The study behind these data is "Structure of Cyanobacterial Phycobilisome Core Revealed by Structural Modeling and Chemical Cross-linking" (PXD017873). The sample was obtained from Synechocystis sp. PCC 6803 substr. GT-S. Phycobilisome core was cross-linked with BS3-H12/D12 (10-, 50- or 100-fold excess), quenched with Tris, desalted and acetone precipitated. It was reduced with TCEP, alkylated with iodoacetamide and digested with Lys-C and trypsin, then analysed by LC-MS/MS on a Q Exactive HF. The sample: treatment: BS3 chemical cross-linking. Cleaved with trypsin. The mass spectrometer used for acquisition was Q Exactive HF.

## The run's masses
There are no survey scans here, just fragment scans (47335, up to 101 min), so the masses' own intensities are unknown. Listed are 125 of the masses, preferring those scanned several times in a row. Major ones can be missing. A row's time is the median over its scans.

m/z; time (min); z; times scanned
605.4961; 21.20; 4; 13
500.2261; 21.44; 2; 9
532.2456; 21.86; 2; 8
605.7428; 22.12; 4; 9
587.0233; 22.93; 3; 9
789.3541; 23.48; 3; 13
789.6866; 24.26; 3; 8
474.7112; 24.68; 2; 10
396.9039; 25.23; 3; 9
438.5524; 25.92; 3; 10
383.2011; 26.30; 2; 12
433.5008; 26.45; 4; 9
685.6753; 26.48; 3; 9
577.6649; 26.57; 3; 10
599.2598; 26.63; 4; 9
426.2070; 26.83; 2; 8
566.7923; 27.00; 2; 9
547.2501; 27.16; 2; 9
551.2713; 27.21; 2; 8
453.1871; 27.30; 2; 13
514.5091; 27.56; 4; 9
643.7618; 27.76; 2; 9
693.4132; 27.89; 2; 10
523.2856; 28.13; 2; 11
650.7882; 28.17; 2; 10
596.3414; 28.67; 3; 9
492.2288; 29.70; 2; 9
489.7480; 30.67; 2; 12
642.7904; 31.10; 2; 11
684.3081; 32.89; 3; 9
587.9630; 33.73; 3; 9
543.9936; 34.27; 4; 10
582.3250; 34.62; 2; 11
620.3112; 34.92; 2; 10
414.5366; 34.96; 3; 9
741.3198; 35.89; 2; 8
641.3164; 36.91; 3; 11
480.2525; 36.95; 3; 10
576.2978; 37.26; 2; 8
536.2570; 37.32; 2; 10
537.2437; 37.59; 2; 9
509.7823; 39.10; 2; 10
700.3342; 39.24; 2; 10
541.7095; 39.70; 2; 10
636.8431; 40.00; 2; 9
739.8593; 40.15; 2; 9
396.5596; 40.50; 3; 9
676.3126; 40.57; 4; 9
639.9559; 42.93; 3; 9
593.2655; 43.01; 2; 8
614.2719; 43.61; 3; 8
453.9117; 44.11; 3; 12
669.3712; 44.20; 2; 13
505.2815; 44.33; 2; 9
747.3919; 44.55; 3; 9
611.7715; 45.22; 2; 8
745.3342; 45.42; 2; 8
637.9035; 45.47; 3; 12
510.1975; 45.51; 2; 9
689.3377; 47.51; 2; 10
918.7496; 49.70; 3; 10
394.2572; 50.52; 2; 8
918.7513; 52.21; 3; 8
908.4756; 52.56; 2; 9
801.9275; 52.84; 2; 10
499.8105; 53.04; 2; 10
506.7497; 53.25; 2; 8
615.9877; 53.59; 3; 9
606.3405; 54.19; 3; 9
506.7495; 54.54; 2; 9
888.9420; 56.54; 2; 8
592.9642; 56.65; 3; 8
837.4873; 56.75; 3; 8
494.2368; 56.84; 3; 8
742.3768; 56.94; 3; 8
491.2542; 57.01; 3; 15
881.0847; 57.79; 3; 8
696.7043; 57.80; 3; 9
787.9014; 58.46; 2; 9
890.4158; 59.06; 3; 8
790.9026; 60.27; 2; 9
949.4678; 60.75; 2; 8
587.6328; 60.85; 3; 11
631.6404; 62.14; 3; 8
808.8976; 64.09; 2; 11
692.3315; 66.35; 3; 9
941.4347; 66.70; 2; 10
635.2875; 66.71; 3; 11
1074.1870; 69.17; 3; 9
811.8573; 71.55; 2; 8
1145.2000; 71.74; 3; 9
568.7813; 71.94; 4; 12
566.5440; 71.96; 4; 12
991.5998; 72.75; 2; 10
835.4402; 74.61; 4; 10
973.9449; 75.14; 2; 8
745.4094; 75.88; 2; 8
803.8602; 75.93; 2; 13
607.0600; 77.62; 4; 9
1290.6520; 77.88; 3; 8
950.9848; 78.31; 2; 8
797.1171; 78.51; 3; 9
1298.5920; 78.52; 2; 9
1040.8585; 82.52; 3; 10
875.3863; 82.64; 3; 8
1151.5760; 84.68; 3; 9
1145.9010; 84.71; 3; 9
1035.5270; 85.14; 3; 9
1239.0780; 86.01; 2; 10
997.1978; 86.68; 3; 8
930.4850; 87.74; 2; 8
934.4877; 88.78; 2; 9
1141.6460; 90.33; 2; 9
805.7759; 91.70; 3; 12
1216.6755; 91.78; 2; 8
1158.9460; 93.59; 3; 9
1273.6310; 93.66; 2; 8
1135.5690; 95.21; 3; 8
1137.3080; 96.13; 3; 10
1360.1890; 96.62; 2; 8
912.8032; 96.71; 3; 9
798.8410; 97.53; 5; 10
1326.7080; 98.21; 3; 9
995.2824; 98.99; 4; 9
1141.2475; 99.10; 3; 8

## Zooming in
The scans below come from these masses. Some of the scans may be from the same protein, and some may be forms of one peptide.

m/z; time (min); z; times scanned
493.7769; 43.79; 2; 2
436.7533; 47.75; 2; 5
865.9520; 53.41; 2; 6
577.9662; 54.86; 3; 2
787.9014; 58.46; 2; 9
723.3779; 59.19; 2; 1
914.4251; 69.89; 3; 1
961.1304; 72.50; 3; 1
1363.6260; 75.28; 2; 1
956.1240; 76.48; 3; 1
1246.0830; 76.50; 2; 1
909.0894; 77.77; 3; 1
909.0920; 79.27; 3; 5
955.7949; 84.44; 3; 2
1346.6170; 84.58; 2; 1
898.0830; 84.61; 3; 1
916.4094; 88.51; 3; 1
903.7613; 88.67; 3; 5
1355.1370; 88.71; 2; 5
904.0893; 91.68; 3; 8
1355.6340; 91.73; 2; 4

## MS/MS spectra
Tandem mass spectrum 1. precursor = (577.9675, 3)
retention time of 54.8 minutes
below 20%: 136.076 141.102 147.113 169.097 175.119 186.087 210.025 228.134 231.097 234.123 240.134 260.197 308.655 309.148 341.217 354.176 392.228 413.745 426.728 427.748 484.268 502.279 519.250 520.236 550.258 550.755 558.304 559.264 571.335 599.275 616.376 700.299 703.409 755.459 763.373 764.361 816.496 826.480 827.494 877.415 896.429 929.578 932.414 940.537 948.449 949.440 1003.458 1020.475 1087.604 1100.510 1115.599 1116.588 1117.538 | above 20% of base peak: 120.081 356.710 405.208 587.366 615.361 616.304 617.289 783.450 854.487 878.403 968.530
Peptide call: RFPTLPAANFPN(deam)TER (secure, 98%)
From: Phycobiliprotein ApcE (apcE, Q55544)
Annotation:
m/z 175.12: y1
m/z 405.21: y3
m/z 520.24: y4
m/z 617.29: y5
m/z 309.15: y5++
m/z 764.36: y6
m/z 878.40: y7
m/z 949.44: y8
m/z 1020.48: y9
m/z 559.26: y10++
m/z 502.28: b4
m/z 615.36: b5
m/z 356.71: b6++
m/z 783.45: b7
m/z 392.23: b7++
m/z 854.49: b8
m/z 427.75: b8++
m/z 968.53: b9
m/z 1115.60: b10
m/z 558.30: b10++
m/z 599.28: y5-H2O
m/z 932.41: y8-NH3
m/z 1100.51: y10-NH3
m/z 550.26: y10-H2O++
m/z 550.76: y10-NH3++
m/z 484.27: b4-H2O
m/z 587.37: a5
m/z 755.46: a7
m/z 940.54: a9
m/z 1087.60: a10
m/z 141.10: internal PA-CO
m/z 169.10: internal PA
m/z 186.09: internal AN
m/z 231.10: internal TE
m/z 240.13: internal PAA
m/z 354.18: internal PAAN
m/z 120.08: imm F

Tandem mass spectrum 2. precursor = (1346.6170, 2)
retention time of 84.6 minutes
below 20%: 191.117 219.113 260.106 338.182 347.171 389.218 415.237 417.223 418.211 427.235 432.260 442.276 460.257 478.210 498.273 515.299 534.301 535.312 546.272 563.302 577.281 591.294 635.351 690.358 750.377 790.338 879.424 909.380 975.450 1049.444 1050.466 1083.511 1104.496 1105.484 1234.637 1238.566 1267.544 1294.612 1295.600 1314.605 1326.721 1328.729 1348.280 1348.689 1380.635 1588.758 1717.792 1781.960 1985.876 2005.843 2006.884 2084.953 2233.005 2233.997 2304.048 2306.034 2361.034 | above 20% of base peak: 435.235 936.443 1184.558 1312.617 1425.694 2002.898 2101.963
Peptide call: AFIGAMVN(-nh3)GMEYLQTFGEDTVPYR (uncertain, 40%)
From: Phycobiliprotein ApcE (apcE, Q55544), if the peptide is right
Annotation:
m/z 338.18: y2
m/z 435.24: y3
m/z 534.30: y4
m/z 635.35: y5
m/z 750.38: y6
m/z 879.42: y7
m/z 936.44: y8
m/z 1083.51: y9
m/z 1184.56: y10
m/z 1312.62: y11
m/z 1425.69: y12
m/z 1588.76: y13
m/z 1717.79: y14
m/z 2002.90: y17
m/z 2101.96: y18
m/z 2233.01: y19
m/z 2304.05: y20
m/z 2361.03: y21
m/z 219.11: b2
m/z 389.22: b4
m/z 460.26: b5
m/z 591.29: b6
m/z 690.36: b7
m/z 975.45: b10
m/z 1104.50: b11
m/z 1267.54: b12
m/z 1380.64: b13
m/z 417.22: y3-H2O
m/z 418.21: y3-NH3
m/z 1294.61: y11-H2O
m/z 1295.60: y11-NH3
m/z 1985.88: y17-NH3
m/z 2084.95: y18-NH3
m/z 191.12: a2
m/z 432.26: a5
m/z 563.30: a6
m/z 260.11: internal GAM
m/z 2234.00: y19 isotope

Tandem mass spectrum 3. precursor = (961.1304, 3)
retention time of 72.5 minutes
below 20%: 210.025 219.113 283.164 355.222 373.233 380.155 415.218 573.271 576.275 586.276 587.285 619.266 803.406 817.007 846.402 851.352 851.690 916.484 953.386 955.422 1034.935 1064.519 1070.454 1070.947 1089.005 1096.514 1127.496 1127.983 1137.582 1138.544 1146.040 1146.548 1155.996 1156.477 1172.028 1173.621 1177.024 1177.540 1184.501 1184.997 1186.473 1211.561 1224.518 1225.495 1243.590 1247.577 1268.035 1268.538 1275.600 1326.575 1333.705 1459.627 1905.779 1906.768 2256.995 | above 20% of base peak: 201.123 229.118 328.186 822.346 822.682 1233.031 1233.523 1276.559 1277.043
Peptide call: AFIGAMVNGM(ox)EYLQTFGEDTVPYRR (uncertain, 60%)
From: Phycobiliprotein ApcE (apcE, Q55544), if the peptide is right
Annotation:
m/z 1096.51: y18++
m/z 1146.04: y19++
m/z 1211.56: y20++
m/z 1275.60: y22++
m/z 219.11: b2
m/z 1243.59: y22-CH4SO++
m/z 1146.55: y19++ isotope

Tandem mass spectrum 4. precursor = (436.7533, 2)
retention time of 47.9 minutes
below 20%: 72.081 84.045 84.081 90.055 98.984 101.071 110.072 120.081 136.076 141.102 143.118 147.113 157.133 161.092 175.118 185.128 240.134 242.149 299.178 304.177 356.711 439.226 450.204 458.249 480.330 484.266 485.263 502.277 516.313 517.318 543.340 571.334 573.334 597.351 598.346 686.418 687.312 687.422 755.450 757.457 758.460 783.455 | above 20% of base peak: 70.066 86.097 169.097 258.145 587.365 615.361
Relative to scan 1, the neutral mass is about 859.39 Da lighter. Recurring here: scan 1's b4, b5, b6++ and b7. Shifted by that mass: that scan's y8 to 90.06 (y1 here), y9 to 161.09 (y2 here).
Peptide call: RFPTLPAA (secure, 98%)
From: Phycobiliprotein ApcE (apcE, Q55544)
Annotation:
m/z 90.06: y1
m/z 161.09: y2
m/z 258.15: y3
m/z 304.18: b2
m/z 502.28: b4
m/z 615.36: b5
m/z 356.71: b6++
m/z 783.46: b7
m/z 240.13: y3-H2O
m/z 484.27: b4-H2O
m/z 597.35: b5-H2O
m/z 299.18: b5-H2O++
m/z 587.37: a5
m/z 141.10: internal PA-CO
m/z 169.10: internal PA
m/z 70.07: imm P
m/z 86.10: imm L/I
m/z 120.08: imm F

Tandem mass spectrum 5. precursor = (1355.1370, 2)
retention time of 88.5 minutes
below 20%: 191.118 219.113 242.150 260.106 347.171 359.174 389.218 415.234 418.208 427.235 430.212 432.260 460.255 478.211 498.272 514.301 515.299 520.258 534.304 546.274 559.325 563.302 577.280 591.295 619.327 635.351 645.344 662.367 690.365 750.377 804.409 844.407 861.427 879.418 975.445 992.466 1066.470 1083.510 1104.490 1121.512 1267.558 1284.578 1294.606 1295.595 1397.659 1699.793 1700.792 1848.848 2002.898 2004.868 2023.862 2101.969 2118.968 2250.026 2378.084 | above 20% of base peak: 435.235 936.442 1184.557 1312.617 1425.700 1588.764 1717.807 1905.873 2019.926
Peptide call: AFIGAMVNGMEYLQTFGEDTVPYR (secure, 99%)
From: Phycobiliprotein ApcE (apcE, Q55544)
Annotation:
m/z 435.24: y3
m/z 534.30: y4
m/z 635.35: y5
m/z 750.38: y6
m/z 879.42: y7
m/z 936.44: y8
m/z 1083.51: y9
m/z 1184.56: y10
m/z 1312.62: y11
m/z 1425.70: y12
m/z 1588.76: y13
m/z 1717.81: y14
m/z 1848.85: y15
m/z 1905.87: y16
m/z 2019.93: y17
m/z 2118.97: y18
m/z 2250.03: y19
m/z 2378.08: y21
m/z 219.11: b2
m/z 389.22: b4
m/z 460.26: b5
m/z 591.30: b6
m/z 690.37: b7
m/z 804.41: b8
m/z 861.43: b9
m/z 992.47: b10
m/z 1121.51: b11
m/z 1284.58: b12
m/z 1397.66: b13
m/z 418.21: y3-NH3
m/z 1294.61: y11-H2O
m/z 1295.60: y11-NH3
m/z 1699.79: y14-H2O
m/z 1700.79: y14-NH3
m/z 2002.90: y17-NH3
m/z 2101.97: y18-NH3
m/z 844.41: b9-NH3
m/z 975.45: b10-NH3
m/z 1104.49: b11-NH3
m/z 1267.56: b12-NH3
m/z 191.12: a2
m/z 432.26: a5
m/z 563.30: a6
m/z 662.37: a7
m/z 242.15: internal LQ
m/z 260.11: internal GAM
m/z 359.17: internal GAMV

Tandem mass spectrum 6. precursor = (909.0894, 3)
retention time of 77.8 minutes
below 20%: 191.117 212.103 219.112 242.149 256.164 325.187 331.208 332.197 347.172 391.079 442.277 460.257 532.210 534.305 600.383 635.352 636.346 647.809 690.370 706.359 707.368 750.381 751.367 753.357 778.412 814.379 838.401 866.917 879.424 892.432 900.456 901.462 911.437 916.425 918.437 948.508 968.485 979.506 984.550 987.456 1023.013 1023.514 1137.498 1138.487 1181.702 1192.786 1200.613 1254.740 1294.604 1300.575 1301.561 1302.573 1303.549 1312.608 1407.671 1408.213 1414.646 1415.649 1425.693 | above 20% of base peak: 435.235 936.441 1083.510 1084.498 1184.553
Compared with scan 5, this peptide measures about 15.99 Da heavier. The peaks in common include that scan's y5, y6, y7, y8, y9, y10, y11 and y12. Moved by the same mass: that scan's b7 to 706.36, b11 to 1137.50, b12 to 1300.58.
Peptide call: AFIGAM(ox)VNGMEYLQTFGEDTVPYR (favoured, 70%); else AFIGAMVNGM(ox)EYLQTFGEDTVPYR (outside chance, 25%)
The peaks do not settle the modification site.
From: Phycobiliprotein ApcE (apcE, Q55544)
Annotation (best match):
m/z 435.24: y3
m/z 534.31: y4
m/z 635.35: y5
m/z 750.38: y6
m/z 879.42: y7
m/z 936.44: y8
m/z 1083.51: y9
m/z 1184.55: y10
m/z 1312.61: y11
m/z 1425.69: y12
m/z 219.11: b2
m/z 332.20: b3
m/z 460.26: b5
m/z 706.36: b7
m/z 1137.50: b11
m/z 1300.58: b12
m/z 918.44: y8-H2O
m/z 1294.60: y11-H2O
m/z 647.81: y11-H2O++
m/z 1407.67: y12-H2O
m/z 916.43: y15-NH3++
m/z 191.12: a2
m/z 242.15: internal LQ

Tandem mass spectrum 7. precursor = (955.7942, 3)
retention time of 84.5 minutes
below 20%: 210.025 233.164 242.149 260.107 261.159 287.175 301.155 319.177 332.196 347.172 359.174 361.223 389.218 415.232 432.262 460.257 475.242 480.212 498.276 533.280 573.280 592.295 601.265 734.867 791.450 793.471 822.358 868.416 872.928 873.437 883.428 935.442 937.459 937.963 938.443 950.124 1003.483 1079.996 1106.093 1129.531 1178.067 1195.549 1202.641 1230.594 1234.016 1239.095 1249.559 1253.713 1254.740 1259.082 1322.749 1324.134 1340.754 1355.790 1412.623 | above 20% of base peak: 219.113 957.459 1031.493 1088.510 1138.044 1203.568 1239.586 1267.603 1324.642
Compared with scan 5, this peptide measures about 156.10 Da heavier. Shared peaks include scan 5's b2, b4 and b5. Moved by the same mass: that scan's y5 to 791.45 (y6 here).
Peptide call: AFIGAMVNGMEYLQTFGEDTVPYRR (probable, 90%)
From: Phycobiliprotein ApcE (apcE, Q55544)
Annotation:
m/z 791.45: y6
m/z 734.87: y12++
m/z 872.93: y14++
m/z 937.46: y15++
m/z 1031.49: y17++
m/z 1088.51: y18++
m/z 1138.04: y19++
m/z 1203.57: y20++
m/z 1239.10: y21++
m/z 1267.60: y22++
m/z 1324.13: y23++
m/z 219.11: b2
m/z 332.20: b3
m/z 389.22: b4
m/z 460.26: b5
m/z 1080.00: y18-NH3++
m/z 1129.53: y19-NH3++
m/z 1230.59: y21-NH3++
m/z 1259.08: y22-NH3++
m/z 573.28: b6-H2O
m/z 361.22: a4
m/z 432.26: a5
m/z 950.12: parent-NH3+++
m/z 233.16: internal FI-CO
m/z 242.15: internal LQ
m/z 260.11: internal GAM
m/z 261.16: internal FI
m/z 359.17: internal GAMV
m/z 937.96: y15++ isotope
m/z 1239.59: y21++ isotope
m/z 1324.64: y23++ isotope

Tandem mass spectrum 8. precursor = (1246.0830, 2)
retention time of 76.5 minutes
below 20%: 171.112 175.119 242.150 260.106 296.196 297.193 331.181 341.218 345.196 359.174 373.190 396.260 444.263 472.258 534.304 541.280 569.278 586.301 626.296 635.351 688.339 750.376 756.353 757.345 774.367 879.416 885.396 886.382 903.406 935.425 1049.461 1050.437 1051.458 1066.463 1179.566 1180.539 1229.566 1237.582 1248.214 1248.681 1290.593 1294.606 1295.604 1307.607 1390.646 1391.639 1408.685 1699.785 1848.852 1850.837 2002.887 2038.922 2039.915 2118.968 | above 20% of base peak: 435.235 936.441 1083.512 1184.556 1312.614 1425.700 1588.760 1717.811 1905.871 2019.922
Against scan 5, the neutral mass is about 218.11 Da lighter. Recurring here: that scan's y11, y12, y13, y14, y15, y16, y17 and y18. Moved by the same mass: that scan's b4 to 171.11 (b2 here), b5 to 242.15 (b3 here), b6 to 373.19 (b4 here), b7 to 472.26 (b5 here), b8 to 586.30 (b6 here).
Peptide call: IGAMVNGMEYLQTFGEDTVPYR (secure, 99%)
From: Phycobiliprotein ApcE (apcE, Q55544)
Annotation:
m/z 175.12: y1
m/z 435.24: y3
m/z 534.30: y4
m/z 635.35: y5
m/z 750.38: y6
m/z 879.42: y7
m/z 936.44: y8
m/z 1083.51: y9
m/z 1184.56: y10
m/z 1312.61: y11
m/z 1425.70: y12
m/z 1588.76: y13
m/z 1717.81: y14
m/z 1848.85: y15
m/z 1905.87: y16
m/z 2019.92: y17
m/z 2118.97: y18
m/z 171.11: b2
m/z 242.15: b3
m/z 373.19: b4
m/z 472.26: b5
m/z 586.30: b6
m/z 774.37: b8
m/z 903.41: b9
m/z 1066.46: b10
m/z 1179.57: b11
m/z 1307.61: b12
m/z 1294.61: y11-H2O
m/z 1295.60: y11-NH3
m/z 1699.79: y14-H2O
m/z 2002.89: y17-NH3
m/z 1180.54: y21-H2O++
m/z 569.28: b6-NH3
m/z 626.30: b7-NH3
m/z 756.35: b8-H2O
m/z 757.35: b8-NH3
m/z 885.40: b9-H2O
m/z 886.38: b9-NH3
m/z 1290.59: b12-NH3
m/z 1390.65: b13-H2O
m/z 1391.64: b13-NH3
m/z 2038.92: b19-H2O
m/z 2039.92: b19-NH3
m/z 345.20: a4
m/z 444.26: a5
m/z 1237.58: parent-NH3++
m/z 260.11: internal GAM
m/z 359.17: internal GAMV

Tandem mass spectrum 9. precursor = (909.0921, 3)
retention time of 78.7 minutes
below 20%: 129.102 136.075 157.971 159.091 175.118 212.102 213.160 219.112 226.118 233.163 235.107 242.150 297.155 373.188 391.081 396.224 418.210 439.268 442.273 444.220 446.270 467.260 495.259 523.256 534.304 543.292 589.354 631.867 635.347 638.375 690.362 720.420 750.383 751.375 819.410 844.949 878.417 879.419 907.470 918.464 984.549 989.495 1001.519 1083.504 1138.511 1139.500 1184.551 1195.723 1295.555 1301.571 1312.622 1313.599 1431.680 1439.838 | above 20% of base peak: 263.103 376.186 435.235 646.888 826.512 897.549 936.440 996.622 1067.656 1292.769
Relative to scan 5, this peptide measures about 16.00 Da heavier. Recurring here: scan 5's y4, y5, y6, y7, y8, y9, y10 and y11.
Peptide call: AFIGAMVNGM(ox)EYLQTFGEDTVPYR (probable, 90%); else AFIGAM(ox)VNGMEYLQTFGEDTVPYR (outside chance, 5%)
The peaks do not settle the modification site.
From: Phycobiliprotein ApcE (apcE, Q55544)
Annotation (best match):
m/z 175.12: y1
m/z 435.24: y3
m/z 534.30: y4
m/z 635.35: y5
m/z 750.38: y6
m/z 879.42: y7
m/z 936.44: y8
m/z 1083.50: y9
m/z 1184.55: y10
m/z 1312.62: y11
m/z 219.11: b2
m/z 690.36: b7
m/z 418.21: y3-NH3
m/z 136.08: imm Y

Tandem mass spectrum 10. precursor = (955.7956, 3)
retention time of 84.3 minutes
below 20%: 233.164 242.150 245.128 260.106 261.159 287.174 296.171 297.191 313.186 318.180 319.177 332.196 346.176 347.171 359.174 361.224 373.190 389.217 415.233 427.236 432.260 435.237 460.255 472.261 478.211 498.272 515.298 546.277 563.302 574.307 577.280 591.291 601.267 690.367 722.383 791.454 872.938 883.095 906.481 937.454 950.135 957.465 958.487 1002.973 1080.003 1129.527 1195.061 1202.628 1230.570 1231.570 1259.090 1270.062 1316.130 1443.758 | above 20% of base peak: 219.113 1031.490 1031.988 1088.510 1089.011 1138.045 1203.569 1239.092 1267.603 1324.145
The same precursor as scan 7 and at about the same time. Shared peaks include that scan's y15++, y17++, y18++, y19++, y20++, y21++, y22++ and y23++.
Peptide call: AFIGAMVNGMEYLQTFGEDTVPYRR (secure, 99%)
From: Phycobiliprotein ApcE (apcE, Q55544)
Annotation:
m/z 296.17: y4++
m/z 791.45: y6
m/z 906.48: y7
m/z 872.94: y14++
m/z 937.45: y15++
m/z 1002.97: y16++
m/z 1031.49: y17++
m/z 1088.51: y18++
m/z 1138.05: y19++
m/z 1203.57: y20++
m/z 1239.09: y21++
m/z 1267.60: y22++
m/z 1324.15: y23++
m/z 883.10: y23+++
m/z 219.11: b2
m/z 332.20: b3
m/z 389.22: b4
m/z 460.26: b5
m/z 591.29: b6
m/z 690.37: b7
m/z 574.31: y4-NH3
m/z 1080.00: y18-NH3++
m/z 1129.53: y19-NH3++
m/z 1195.06: y20-NH3++
m/z 1230.57: y21-NH3++
m/z 1259.09: y22-NH3++
m/z 361.22: a4
m/z 432.26: a5
m/z 563.30: a6
m/z 950.14: parent-NH3+++
m/z 233.16: internal FI-CO
m/z 242.15: internal LQ
m/z 260.11: internal GAM
m/z 261.16: internal FI
m/z 318.18: internal FIG
m/z 359.17: internal GAMV
m/z 373.19: internal IGAM
m/z 1031.99: y17++ isotope
m/z 1089.01: y18++ isotope

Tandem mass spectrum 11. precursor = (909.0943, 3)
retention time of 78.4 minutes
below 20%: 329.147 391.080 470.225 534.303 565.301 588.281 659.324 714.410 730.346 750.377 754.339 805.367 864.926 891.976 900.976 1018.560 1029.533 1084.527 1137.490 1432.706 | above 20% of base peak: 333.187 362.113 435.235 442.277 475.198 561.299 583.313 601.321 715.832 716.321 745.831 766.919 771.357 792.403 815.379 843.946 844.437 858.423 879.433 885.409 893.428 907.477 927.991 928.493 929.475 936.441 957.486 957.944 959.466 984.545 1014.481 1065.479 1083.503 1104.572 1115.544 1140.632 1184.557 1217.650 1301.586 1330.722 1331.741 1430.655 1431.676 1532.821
The same precursor as scan 9 and at about the same time. A modification may sit on another residue here, which would move the fragments between the two sites. The peaks in common include scan 9's y3, y4, y6, y8, y9 and y10.
Peptide call: AFIGAM(ox)VNGMEYLQTFGEDTVPYR (uncertain, 50%); else AFIGAMVNGM(ox)EYLQTFGEDTVPYR (outside chance, 35%)
The peaks do not settle the modification site.
From: Phycobiliprotein ApcE (apcE, Q55544)
Annotation (best match):
m/z 435.24: y3
m/z 534.30: y4
m/z 750.38: y6
m/z 936.44: y8
m/z 1083.50: y9
m/z 1184.56: y10
m/z 885.41: y23+++

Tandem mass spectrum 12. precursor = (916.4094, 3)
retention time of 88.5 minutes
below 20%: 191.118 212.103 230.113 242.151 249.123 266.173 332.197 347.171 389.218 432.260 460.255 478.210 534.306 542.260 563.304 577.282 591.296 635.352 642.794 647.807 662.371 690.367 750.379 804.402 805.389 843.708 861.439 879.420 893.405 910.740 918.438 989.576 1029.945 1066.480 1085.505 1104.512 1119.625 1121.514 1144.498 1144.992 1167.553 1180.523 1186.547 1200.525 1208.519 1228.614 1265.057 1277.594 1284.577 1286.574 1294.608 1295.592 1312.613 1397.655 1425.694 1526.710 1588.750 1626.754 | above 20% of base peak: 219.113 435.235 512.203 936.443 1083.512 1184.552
Compared with scan 5, the neutral mass is about 37.95 Da heavier. The peaks in common include that scan's y6, y7, y8, y9, y10, y11, y12 and y13.
Peptide call: AFIGAMVNGMEYLQTFGEDTVPYR plus a calcium ion in place of two protons (+37.947 Da), site not determined (probable, 90%)
From: Phycobiliprotein ApcE (apcE, Q55544)
Annotation:
m/z 435.24: y3
m/z 534.31: y4
m/z 635.35: y5
m/z 750.38: y6
m/z 879.42: y7
m/z 936.44: y8
m/z 1083.51: y9
m/z 542.26: y9++
m/z 1184.55: y10
m/z 1312.61: y11
m/z 1425.69: y12
m/z 1588.75: y13
m/z 1144.50: y19++
m/z 1208.52: y21++
m/z 1265.06: y22++
m/z 843.71: y22+++
m/z 219.11: b2
m/z 332.20: b3
m/z 389.22: b4
m/z 460.26: b5
m/z 591.30: b6
m/z 690.37: b7
m/z 804.40: b8
m/z 861.44: b9
m/z 918.44: y8-H2O
m/z 1066.48: y9-NH3
m/z 1294.61: y11-H2O
m/z 1295.59: y11-NH3
m/z 647.81: y11-H2O++
m/z 191.12: a2
m/z 432.26: a5
m/z 563.30: a6
m/z 662.37: a7
m/z 910.74: parent-NH3+++
m/z 212.10: internal QT-H2O
m/z 230.11: internal QT
m/z 242.15: internal LQ
m/z 249.12: internal TF
m/z 1144.99: y19++ isotope

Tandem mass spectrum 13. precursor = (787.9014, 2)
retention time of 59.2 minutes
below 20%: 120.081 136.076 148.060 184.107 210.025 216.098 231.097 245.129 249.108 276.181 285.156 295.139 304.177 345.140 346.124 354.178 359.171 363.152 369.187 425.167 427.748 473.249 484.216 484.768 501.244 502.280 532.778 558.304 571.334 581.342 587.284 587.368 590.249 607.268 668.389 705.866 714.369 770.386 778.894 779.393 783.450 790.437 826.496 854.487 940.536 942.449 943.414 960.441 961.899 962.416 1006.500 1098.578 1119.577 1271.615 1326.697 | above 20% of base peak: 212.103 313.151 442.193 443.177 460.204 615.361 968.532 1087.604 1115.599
Compared with scan 4, this peptide measures about 702.30 Da heavier. Recurring here: scan 4's b2, b4, b5 and b7. Moved by the same mass: scan 4's y3 to 960.44 (y9 here).
Peptide call: RFPTLPAANFPNTE (secure, 99%)
From: Phycobiliprotein ApcE (apcE, Q55544)
Annotation:
m/z 148.06: y1
m/z 249.11: y2
m/z 363.15: y3
m/z 460.20: y4
m/z 607.27: y5
m/z 960.44: y9
m/z 1271.62: y12
m/z 304.18: b2
m/z 502.28: b4
m/z 615.36: b5
m/z 783.45: b7
m/z 854.49: b8
m/z 427.75: b8++
m/z 968.53: b9
m/z 484.77: b9++
m/z 1115.60: b10
m/z 558.30: b10++
m/z 1326.70: b12
m/z 714.37: b13++
m/z 231.10: y2-H2O
m/z 345.14: y3-H2O
m/z 346.12: y3-NH3
m/z 442.19: y4-H2O
m/z 443.18: y4-NH3
m/z 590.25: y5-NH3
m/z 943.41: y9-NH3
m/z 1098.58: b10-NH3
m/z 705.87: b13-NH3++
m/z 276.18: a2
m/z 587.37: a5
m/z 826.50: a8
m/z 940.54: a9
m/z 1087.60: a10
m/z 778.89: parent-H2O++
m/z 779.39: parent-NH3++
m/z 184.11: internal PN-CO
m/z 212.10: internal PN
m/z 216.10: internal NT
m/z 245.13: internal FP
m/z 295.14: internal PNT-H2O
m/z 313.15: internal PNT
m/z 354.18: internal PAAN
m/z 359.17: internal NFP
m/z 501.24: internal PAANF
m/z 120.08: imm F

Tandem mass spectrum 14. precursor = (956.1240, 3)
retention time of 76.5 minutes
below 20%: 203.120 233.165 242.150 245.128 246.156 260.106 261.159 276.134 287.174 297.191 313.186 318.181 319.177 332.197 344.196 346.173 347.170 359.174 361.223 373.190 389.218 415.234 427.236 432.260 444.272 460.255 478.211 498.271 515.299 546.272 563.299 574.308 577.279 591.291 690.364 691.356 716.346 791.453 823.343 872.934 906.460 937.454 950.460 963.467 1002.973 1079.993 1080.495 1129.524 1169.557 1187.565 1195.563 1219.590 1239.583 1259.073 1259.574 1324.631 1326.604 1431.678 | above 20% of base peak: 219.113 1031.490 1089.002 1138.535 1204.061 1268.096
Relative to scan 10, the neutral mass is about 0.99 Da heavier. The peaks in common include scan 10's b5, b6, b7, y6, y14++, y15++, y16++ and y17++. Shifted by that mass, divided by the ion's charge: that scan's y18++ to 1089.00, y19++ to 1138.54, y20++ to 1204.06, y21++ to 1239.58, y22++ to 1268.10.
Peptide call: AFIGAMVN(deam)GMEYLQTFGEDTVPYRR (probable, 90%)
From: Phycobiliprotein ApcE (apcE, Q55544)
Annotation:
m/z 791.45: y6
m/z 872.93: y14++
m/z 937.45: y15++
m/z 1002.97: y16++
m/z 1031.49: y17++
m/z 1089.00: y18++
m/z 1138.54: y19++
m/z 1204.06: y20++
m/z 1239.58: y21++
m/z 1268.10: y22++
m/z 1324.63: y23++
m/z 219.11: b2
m/z 332.20: b3
m/z 389.22: b4
m/z 460.26: b5
m/z 591.29: b6
m/z 690.36: b7
m/z 574.31: y4-NH3
m/z 1079.99: y18-H2O++
m/z 1080.50: y18-NH3++
m/z 1129.52: y19-H2O++
m/z 1259.07: y22-H2O++
m/z 1259.57: y22-NH3++
m/z 361.22: a4
m/z 432.26: a5
m/z 563.30: a6
m/z 233.17: internal FI-CO
m/z 242.15: internal LQ
m/z 260.11: internal GAM
m/z 261.16: internal FI
m/z 318.18: internal FIG
m/z 359.17: internal GAMV
m/z 373.19: internal IGAM

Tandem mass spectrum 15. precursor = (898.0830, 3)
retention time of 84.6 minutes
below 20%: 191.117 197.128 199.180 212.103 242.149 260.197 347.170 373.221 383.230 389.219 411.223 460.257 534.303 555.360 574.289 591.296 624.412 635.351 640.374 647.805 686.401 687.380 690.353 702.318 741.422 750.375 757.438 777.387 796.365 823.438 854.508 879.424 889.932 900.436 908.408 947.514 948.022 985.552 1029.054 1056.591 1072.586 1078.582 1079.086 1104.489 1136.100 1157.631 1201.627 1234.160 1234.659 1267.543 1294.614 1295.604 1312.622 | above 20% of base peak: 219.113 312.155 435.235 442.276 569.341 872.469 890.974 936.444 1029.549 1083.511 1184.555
Relative to scan 5, the neutral mass is about 17.03 Da lighter. Shared peaks include scan 5's y4, y5, y6, y7, y8, y9, y10 and y11. Shifted by that mass: scan 5's b11 to 1104.49, b12 to 1267.54.
Peptide call: AFIGAMVN(-nh3)GMEYLQTFGEDTVPYR (favoured, 70%)
From: Phycobiliprotein ApcE (apcE, Q55544), if the peptide is right
Annotation:
m/z 435.24: y3
m/z 534.30: y4
m/z 635.35: y5
m/z 750.38: y6
m/z 879.42: y7
m/z 936.44: y8
m/z 1083.51: y9
m/z 1184.56: y10
m/z 1312.62: y11
m/z 219.11: b2
m/z 389.22: b4
m/z 460.26: b5
m/z 591.30: b6
m/z 690.35: b7
m/z 1104.49: b11
m/z 1267.54: b12
m/z 1294.61: y11-H2O
m/z 1295.60: y11-NH3
m/z 647.81: y11-H2O++
m/z 191.12: a2
m/z 242.15: internal IGA

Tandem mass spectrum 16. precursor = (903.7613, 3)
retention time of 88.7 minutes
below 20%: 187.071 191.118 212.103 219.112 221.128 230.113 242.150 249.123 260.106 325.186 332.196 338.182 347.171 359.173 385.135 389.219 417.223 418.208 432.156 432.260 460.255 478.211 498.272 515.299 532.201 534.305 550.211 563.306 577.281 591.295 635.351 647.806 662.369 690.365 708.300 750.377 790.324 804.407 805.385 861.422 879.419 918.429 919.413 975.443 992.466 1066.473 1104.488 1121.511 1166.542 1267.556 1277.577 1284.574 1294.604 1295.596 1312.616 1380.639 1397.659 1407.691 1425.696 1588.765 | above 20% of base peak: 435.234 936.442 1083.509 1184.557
Same neutral mass as scan 5, at another charge and at about the same time. Recurring here: that scan's y6, y7, y8, y9, y10, y11, y12 and y13.
Peptide call: AFIGAMVNGMEYLQTFGEDTVPYR (secure, 99%)
From: Phycobiliprotein ApcE (apcE, Q55544)
Annotation:
m/z 338.18: y2
m/z 435.23: y3
m/z 534.31: y4
m/z 635.35: y5
m/z 750.38: y6
m/z 879.42: y7
m/z 936.44: y8
m/z 1083.51: y9
m/z 1184.56: y10
m/z 1312.62: y11
m/z 1425.70: y12
m/z 1588.77: y13
m/z 219.11: b2
m/z 332.20: b3
m/z 389.22: b4
m/z 460.26: b5
m/z 591.30: b6
m/z 690.37: b7
m/z 804.41: b8
m/z 861.42: b9
m/z 992.47: b10
m/z 1121.51: b11
m/z 1284.57: b12
m/z 1397.66: b13
m/z 417.22: y3-H2O
m/z 418.21: y3-NH3
m/z 918.43: y8-H2O
m/z 919.41: y8-NH3
m/z 1066.47: y9-NH3
m/z 1166.54: y10-H2O
m/z 1294.60: y11-H2O
m/z 1295.60: y11-NH3
m/z 647.81: y11-H2O++
m/z 1407.69: y12-H2O
m/z 975.44: b10-NH3
m/z 1104.49: b11-NH3
m/z 1267.56: b12-NH3
m/z 1380.64: b13-NH3
m/z 191.12: a2
m/z 432.26: a5
m/z 662.37: a7
m/z 187.07: internal GE
m/z 212.10: internal QT-H2O
m/z 221.13: internal TF-CO
m/z 230.11: internal QT
m/z 242.15: internal LQ
m/z 249.12: internal TF
m/z 260.11: internal GAM
m/z 359.17: internal GAMV
m/z 432.16: internal NGME

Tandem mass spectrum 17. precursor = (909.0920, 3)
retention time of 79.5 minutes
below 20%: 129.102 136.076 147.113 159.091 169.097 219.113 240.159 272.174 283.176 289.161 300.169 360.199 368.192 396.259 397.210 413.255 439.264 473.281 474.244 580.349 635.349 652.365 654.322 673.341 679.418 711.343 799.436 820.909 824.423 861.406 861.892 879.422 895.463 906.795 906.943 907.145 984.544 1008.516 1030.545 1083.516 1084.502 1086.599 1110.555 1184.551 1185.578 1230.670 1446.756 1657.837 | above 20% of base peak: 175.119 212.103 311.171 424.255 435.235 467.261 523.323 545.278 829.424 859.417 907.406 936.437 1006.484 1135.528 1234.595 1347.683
Same precursor as scan 9. Shared peaks include that scan's b2, y1, y3, y5, y7, y8, y9 and y10.
Peptide call: AFIGAMVNGM(ox)EYLQTFGEDTVPYR (uncertain, 55%); else AFIGAM(ox)VNGMEYLQTFGEDTVPYR (outside chance, 30%)
The peaks do not settle the modification site.
From: Phycobiliprotein ApcE (apcE, Q55544)
Annotation (best match):
m/z 175.12: y1
m/z 435.24: y3
m/z 635.35: y5
m/z 879.42: y7
m/z 936.44: y8
m/z 1083.52: y9
m/z 1184.55: y10
m/z 859.42: y14++
m/z 219.11: b2
m/z 861.41: y7-H2O
m/z 136.08: imm Y

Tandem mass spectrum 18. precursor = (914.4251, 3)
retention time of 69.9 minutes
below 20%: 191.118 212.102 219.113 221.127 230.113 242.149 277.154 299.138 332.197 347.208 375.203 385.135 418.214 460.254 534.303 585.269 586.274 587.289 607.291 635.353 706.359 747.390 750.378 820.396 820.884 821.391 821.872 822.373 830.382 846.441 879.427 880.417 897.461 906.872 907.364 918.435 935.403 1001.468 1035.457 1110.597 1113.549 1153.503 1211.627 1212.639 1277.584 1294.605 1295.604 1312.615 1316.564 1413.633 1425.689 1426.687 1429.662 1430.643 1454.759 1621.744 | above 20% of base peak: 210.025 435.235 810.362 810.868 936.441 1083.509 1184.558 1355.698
Relative to scan 9, the neutral mass is about 16.00 Da heavier. The peaks in common include scan 9's y4, y5, y6, y7, y8, y9, y10 and y11. Shifted by that mass: that scan's b7 to 706.36.
Peptide call: AFIGAM(ox)VNGM(ox)EYLQTFGEDTVPYR (secure, 99%)
From: Phycobiliprotein ApcE (apcE, Q55544)
Annotation:
m/z 435.24: y3
m/z 534.30: y4
m/z 635.35: y5
m/z 750.38: y6
m/z 879.43: y7
m/z 936.44: y8
m/z 1083.51: y9
m/z 1184.56: y10
m/z 1312.62: y11
m/z 1425.69: y12
m/z 219.11: b2
m/z 332.20: b3
m/z 460.25: b5
m/z 607.29: b6
m/z 706.36: b7
m/z 820.40: b8
m/z 1153.50: b11
m/z 1316.56: b12
m/z 918.44: y8-H2O
m/z 1294.61: y11-H2O
m/z 191.12: a2
m/z 212.10: internal QT-H2O
m/z 230.11: internal QT
m/z 242.15: internal LQ
m/z 277.15: internal YL
m/z 1295.60: y11-H2O isotope

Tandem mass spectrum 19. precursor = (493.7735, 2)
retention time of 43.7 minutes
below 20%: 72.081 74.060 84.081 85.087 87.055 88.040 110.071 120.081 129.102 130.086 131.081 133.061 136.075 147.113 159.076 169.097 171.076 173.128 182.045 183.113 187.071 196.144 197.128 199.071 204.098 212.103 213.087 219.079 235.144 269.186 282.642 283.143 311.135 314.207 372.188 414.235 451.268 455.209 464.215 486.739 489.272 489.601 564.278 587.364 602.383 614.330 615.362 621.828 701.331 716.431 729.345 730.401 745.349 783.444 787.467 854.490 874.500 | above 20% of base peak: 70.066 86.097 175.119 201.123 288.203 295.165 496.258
Peptide call: none found

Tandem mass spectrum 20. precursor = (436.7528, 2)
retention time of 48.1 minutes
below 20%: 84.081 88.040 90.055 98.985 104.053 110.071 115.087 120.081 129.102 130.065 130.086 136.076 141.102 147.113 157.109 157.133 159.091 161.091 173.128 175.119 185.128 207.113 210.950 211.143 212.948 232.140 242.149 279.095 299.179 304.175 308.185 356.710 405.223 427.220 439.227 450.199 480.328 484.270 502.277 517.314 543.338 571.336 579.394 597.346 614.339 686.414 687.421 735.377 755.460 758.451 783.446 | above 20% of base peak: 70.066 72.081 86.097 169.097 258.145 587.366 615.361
Same precursor as scan 4 and at about the same time. The peaks in common include scan 4's b2, b4, b5, b6++, b7, y1, y2 and y3.
Peptide call: RFPTLPAA (probable, 95%)
From: Phycobiliprotein ApcE (apcE, Q55544)
Annotation:
m/z 90.06: y1
m/z 161.09: y2
m/z 258.15: y3
m/z 304.18: b2
m/z 502.28: b4
m/z 615.36: b5
m/z 308.19: b5++
m/z 356.71: b6++
m/z 783.45: b7
m/z 484.27: b4-H2O
m/z 597.35: b5-H2O
m/z 299.18: b5-H2O++
m/z 587.37: a5
m/z 755.46: a7
m/z 141.10: internal PA-CO
m/z 169.10: internal PA
m/z 211.14: internal LP
m/z 70.07: imm P
m/z 86.10: imm L/I
m/z 120.08: imm F

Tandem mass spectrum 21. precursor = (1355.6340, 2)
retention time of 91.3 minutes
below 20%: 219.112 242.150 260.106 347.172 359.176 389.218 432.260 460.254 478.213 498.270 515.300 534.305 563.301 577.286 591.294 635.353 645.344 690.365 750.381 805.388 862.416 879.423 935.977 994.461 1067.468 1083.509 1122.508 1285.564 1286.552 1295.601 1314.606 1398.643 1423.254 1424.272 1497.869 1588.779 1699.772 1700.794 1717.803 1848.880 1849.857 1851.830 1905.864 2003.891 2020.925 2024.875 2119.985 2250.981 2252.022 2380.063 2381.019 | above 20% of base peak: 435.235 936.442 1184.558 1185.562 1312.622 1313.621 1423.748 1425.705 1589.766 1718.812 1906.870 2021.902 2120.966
Relative to scan 16, the neutral mass is about 0.99 Da heavier. Recurring here: that scan's y6, y7, y8, y9, y10, y11, y12 and y13. Moved by the same mass: scan 16's b8 to 805.39, b9 to 862.42, b11 to 1122.51, b12 to 1285.56, b13 to 1398.64.
Peptide call: AFIGAMVN(deam)GMEYLQTFGEDTVPYR (secure, 99%)
From: Phycobiliprotein ApcE (apcE, Q55544)
Annotation:
m/z 435.24: y3
m/z 534.31: y4
m/z 635.35: y5
m/z 750.38: y6
m/z 879.42: y7
m/z 936.44: y8
m/z 1083.51: y9
m/z 1184.56: y10
m/z 1312.62: y11
m/z 1425.71: y12
m/z 1588.78: y13
m/z 1717.80: y14
m/z 1848.88: y15
m/z 1905.86: y16
m/z 2020.93: y17
m/z 2119.99: y18
m/z 2250.98: y19
m/z 219.11: b2
m/z 389.22: b4
m/z 460.25: b5
m/z 591.29: b6
m/z 690.37: b7
m/z 805.39: b8
m/z 862.42: b9
m/z 1122.51: b11
m/z 1285.56: b12
m/z 1398.64: b13
m/z 1295.60: y11-NH3
m/z 1699.77: y14-H2O
m/z 1700.79: y14-NH3
m/z 2003.89: y17-NH3
m/z 432.26: a5
m/z 563.30: a6
m/z 242.15: internal LQ
m/z 260.11: internal GAM
m/z 359.18: internal GAMV
m/z 1185.56: y10 isotope
m/z 1313.62: y11 isotope

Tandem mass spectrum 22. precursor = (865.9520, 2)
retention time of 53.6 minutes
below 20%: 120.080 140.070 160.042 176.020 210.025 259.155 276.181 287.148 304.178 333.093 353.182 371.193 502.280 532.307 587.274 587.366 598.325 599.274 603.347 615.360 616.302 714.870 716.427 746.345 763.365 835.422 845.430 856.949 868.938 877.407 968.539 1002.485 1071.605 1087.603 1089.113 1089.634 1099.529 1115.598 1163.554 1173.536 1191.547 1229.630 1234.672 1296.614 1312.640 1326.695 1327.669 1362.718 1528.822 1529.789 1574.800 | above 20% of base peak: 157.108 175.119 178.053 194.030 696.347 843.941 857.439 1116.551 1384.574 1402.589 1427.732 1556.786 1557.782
Compared with scan 1, the neutral mass is about 0.99 Da lighter. The peaks in common include scan 1's b4, b5, b9, b10 and y1. Moved by the same mass: scan 1's y5 to 616.30, y6 to 763.37, y7 to 877.41.
Peptide call: RFPTLPAANFPNTER (secure, 99%)
From: Phycobiliprotein ApcE (apcE, Q55544)
Annotation:
m/z 175.12: y1
m/z 616.30: y5
m/z 763.37: y6
m/z 877.41: y7
m/z 1116.55: y10
m/z 1229.63: y11
m/z 1574.80: y14
m/z 304.18: b2
m/z 502.28: b4
m/z 615.36: b5
m/z 968.54: b9
m/z 1115.60: b10
m/z 1326.70: b12
m/z 1427.73: b13
m/z 1556.79: b14
m/z 157.11: y1-H2O
m/z 599.27: y5-NH3
m/z 746.35: y6-NH3
m/z 1099.53: y10-NH3
m/z 1312.64: y12-H2O
m/z 1557.78: y14-NH3
m/z 287.15: b2-NH3
m/z 598.33: b5-NH3
m/z 276.18: a2
m/z 587.37: a5
m/z 1087.60: a10
m/z 856.95: parent-H2O++
m/z 857.44: parent-NH3++
m/z 120.08: imm F

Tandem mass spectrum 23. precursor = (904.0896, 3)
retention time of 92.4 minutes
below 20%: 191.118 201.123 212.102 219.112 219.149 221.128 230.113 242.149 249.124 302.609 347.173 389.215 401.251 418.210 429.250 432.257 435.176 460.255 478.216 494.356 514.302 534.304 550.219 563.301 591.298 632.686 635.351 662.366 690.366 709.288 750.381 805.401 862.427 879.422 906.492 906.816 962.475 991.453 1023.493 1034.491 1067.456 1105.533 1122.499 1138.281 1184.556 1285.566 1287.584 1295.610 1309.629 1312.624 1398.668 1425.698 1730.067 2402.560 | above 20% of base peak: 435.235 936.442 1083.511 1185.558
Same neutral mass as scan 21, at another charge. The peaks in common include that scan's y5, y6, y7, y8, y9, y10, y11 and y12.
Peptide call: AFIGAMVN(deam)GMEYLQTFGEDTVPYR (secure, 98%)
From: Phycobiliprotein ApcE (apcE, Q55544)
Annotation:
m/z 435.24: y3
m/z 534.30: y4
m/z 635.35: y5
m/z 750.38: y6
m/z 879.42: y7
m/z 936.44: y8
m/z 1083.51: y9
m/z 1184.56: y10
m/z 1312.62: y11
m/z 1425.70: y12
m/z 219.11: b2
m/z 389.22: b4
m/z 460.26: b5
m/z 591.30: b6
m/z 690.37: b7
m/z 805.40: b8
m/z 862.43: b9
m/z 1122.50: b11
m/z 1285.57: b12
m/z 1398.67: b13
m/z 418.21: y3-NH3
m/z 1295.61: y11-NH3
m/z 191.12: a2
m/z 563.30: a6
m/z 662.37: a7
m/z 201.12: internal TV
m/z 212.10: internal QT-H2O
m/z 221.13: internal TF-CO
m/z 230.11: internal QT
m/z 242.15: internal LQ
m/z 249.12: internal TF
m/z 1185.56: y10 isotope

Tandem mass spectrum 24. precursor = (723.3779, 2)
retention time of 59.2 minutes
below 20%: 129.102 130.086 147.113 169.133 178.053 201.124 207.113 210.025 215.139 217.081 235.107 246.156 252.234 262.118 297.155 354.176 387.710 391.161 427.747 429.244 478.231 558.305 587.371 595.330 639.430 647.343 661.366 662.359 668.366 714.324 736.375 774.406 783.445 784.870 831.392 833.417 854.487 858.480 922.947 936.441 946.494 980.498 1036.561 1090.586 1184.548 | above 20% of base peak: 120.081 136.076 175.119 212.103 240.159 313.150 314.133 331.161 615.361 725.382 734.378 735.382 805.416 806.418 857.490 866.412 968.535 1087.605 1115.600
Relative to scan 13, the neutral mass is about 129.05 Da lighter. Recurring here: scan 13's b5, b7, b8, b8++, b9, b10 and b10++. Shifted by that mass: that scan's y4 to 331.16 (y3 here), y5 to 478.23 (y4 here), y9 to 831.39 (y8 here).
Peptide call: RFPTLPAANFPNT (favoured, 70%)
From: Phycobiliprotein ApcE (apcE, Q55544), if the peptide is right
Annotation:
m/z 331.16: y3
m/z 478.23: y4
m/z 831.39: y8
m/z 615.36: b5
m/z 783.45: b7
m/z 854.49: b8
m/z 427.75: b8++
m/z 968.54: b9
m/z 1115.60: b10
m/z 558.31: b10++
m/z 217.08: y2-NH3
m/z 313.15: y3-H2O
m/z 314.13: y3-NH3
m/z 1087.61: a10
m/z 354.18: internal PAAN
m/z 120.08: imm F

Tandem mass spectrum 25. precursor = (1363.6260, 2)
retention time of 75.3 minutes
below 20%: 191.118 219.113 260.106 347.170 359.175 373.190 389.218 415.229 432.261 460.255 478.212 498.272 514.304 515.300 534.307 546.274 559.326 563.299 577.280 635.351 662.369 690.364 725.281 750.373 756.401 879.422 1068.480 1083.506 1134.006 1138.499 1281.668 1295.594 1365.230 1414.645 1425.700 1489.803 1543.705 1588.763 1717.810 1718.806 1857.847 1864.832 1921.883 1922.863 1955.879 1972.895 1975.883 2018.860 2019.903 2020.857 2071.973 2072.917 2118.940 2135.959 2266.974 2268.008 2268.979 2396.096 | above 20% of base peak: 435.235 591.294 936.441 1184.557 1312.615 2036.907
Compared with scan 9, this peptide measures about 0.98 Da heavier. The peaks in common include scan 9's y4, y5, y6, y7, y8, y9, y10 and y11.
Peptide call: AFIGAMVN(deam)GM(ox)EYLQTFGEDTVPYR (probable, 95%)
From: Phycobiliprotein ApcE (apcE, Q55544)
Annotation:
m/z 435.24: y3
m/z 534.31: y4
m/z 635.35: y5
m/z 750.37: y6
m/z 879.42: y7
m/z 936.44: y8
m/z 1083.51: y9
m/z 1184.56: y10
m/z 1312.62: y11
m/z 1425.70: y12
m/z 1588.76: y13
m/z 1717.81: y14
m/z 1864.83: y15
m/z 1921.88: y16
m/z 2036.91: y17
m/z 2135.96: y18
m/z 1068.48: y18++
m/z 2266.97: y19
m/z 1134.01: y19++
m/z 219.11: b2
m/z 389.22: b4
m/z 460.26: b5
m/z 591.29: b6
m/z 690.36: b7
m/z 1138.50: b11
m/z 1414.65: b13
m/z 1295.59: y11-NH3
m/z 1972.90: y17-CH4SO
m/z 2018.86: y17-H2O
m/z 2071.97: y18-CH4SO
m/z 2118.94: y18-NH3
m/z 191.12: a2
m/z 432.26: a5
m/z 563.30: a6
m/z 662.37: a7
m/z 260.11: internal GAM
m/z 359.18: internal GAMV
m/z 373.19: internal IGAM
m/z 1718.81: y14 isotope

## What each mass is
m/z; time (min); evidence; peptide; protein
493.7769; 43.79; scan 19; no label; -
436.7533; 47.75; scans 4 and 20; RFPTLPAA; apcE
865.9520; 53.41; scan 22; RFPTLPAANFPNTER; apcE
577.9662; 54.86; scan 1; RFPTLPAANFPN(deam)TER; apcE
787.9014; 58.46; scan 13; RFPTLPAANFPNTE; apcE
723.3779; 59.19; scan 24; RFPTLPAANFPNT (uncertain); apcE, if the peptide is right
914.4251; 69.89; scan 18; AFIGAM(ox)VNGM(ox)EYLQTFGEDTVPYR; apcE
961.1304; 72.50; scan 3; AFIGAMVNGM(ox)EYLQTFGEDTVPYRR (uncertain); apcE, if the peptide is right
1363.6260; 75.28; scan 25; AFIGAMVN(deam)GM(ox)EYLQTFGEDTVPYR; apcE
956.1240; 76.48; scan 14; AFIGAMVN(deam)GMEYLQTFGEDTVPYRR; apcE
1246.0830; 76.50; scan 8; IGAMVNGMEYLQTFGEDTVPYR; apcE
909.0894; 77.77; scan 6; AFIGAM(ox)VNGMEYLQTFGEDTVPYR (site uncertain); apcE
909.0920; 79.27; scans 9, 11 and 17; AFIGAMVNGM(ox)EYLQTFGEDTVPYR (site uncertain); apcE
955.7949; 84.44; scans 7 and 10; AFIGAMVNGMEYLQTFGEDTVPYRR; apcE
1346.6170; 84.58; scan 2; AFIGAMVN(-nh3)GMEYLQTFGEDTVPYR (only a guess); apcE, if the peptide is right
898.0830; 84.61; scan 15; AFIGAMVN(-nh3)GMEYLQTFGEDTVPYR (uncertain); apcE, if the peptide is right
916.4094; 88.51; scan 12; AFIGAMVNGMEYLQTFGEDTVPYR with a calcium ion in place of two protons (+37.947 Da); the site is not settled; apcE
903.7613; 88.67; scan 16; AFIGAMVNGMEYLQTFGEDTVPYR; apcE
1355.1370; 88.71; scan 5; AFIGAMVNGMEYLQTFGEDTVPYR; apcE
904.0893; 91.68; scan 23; AFIGAMVN(deam)GMEYLQTFGEDTVPYR; apcE
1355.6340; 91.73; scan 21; AFIGAMVN(deam)GMEYLQTFGEDTVPYR; apcE

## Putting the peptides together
- Scans 1, 4, 5, 6, 7, 8, 9, 10, 11, 12, 13, 14, 16, 17, 18, 20, 21, 22, 23 and 25: 6 peptides of Phycobiliprotein ApcE (apcE, Q55544). These scans cover residues 833-871 of its 896 residues. Scans 2, 3, 15 and 24 may belong here too.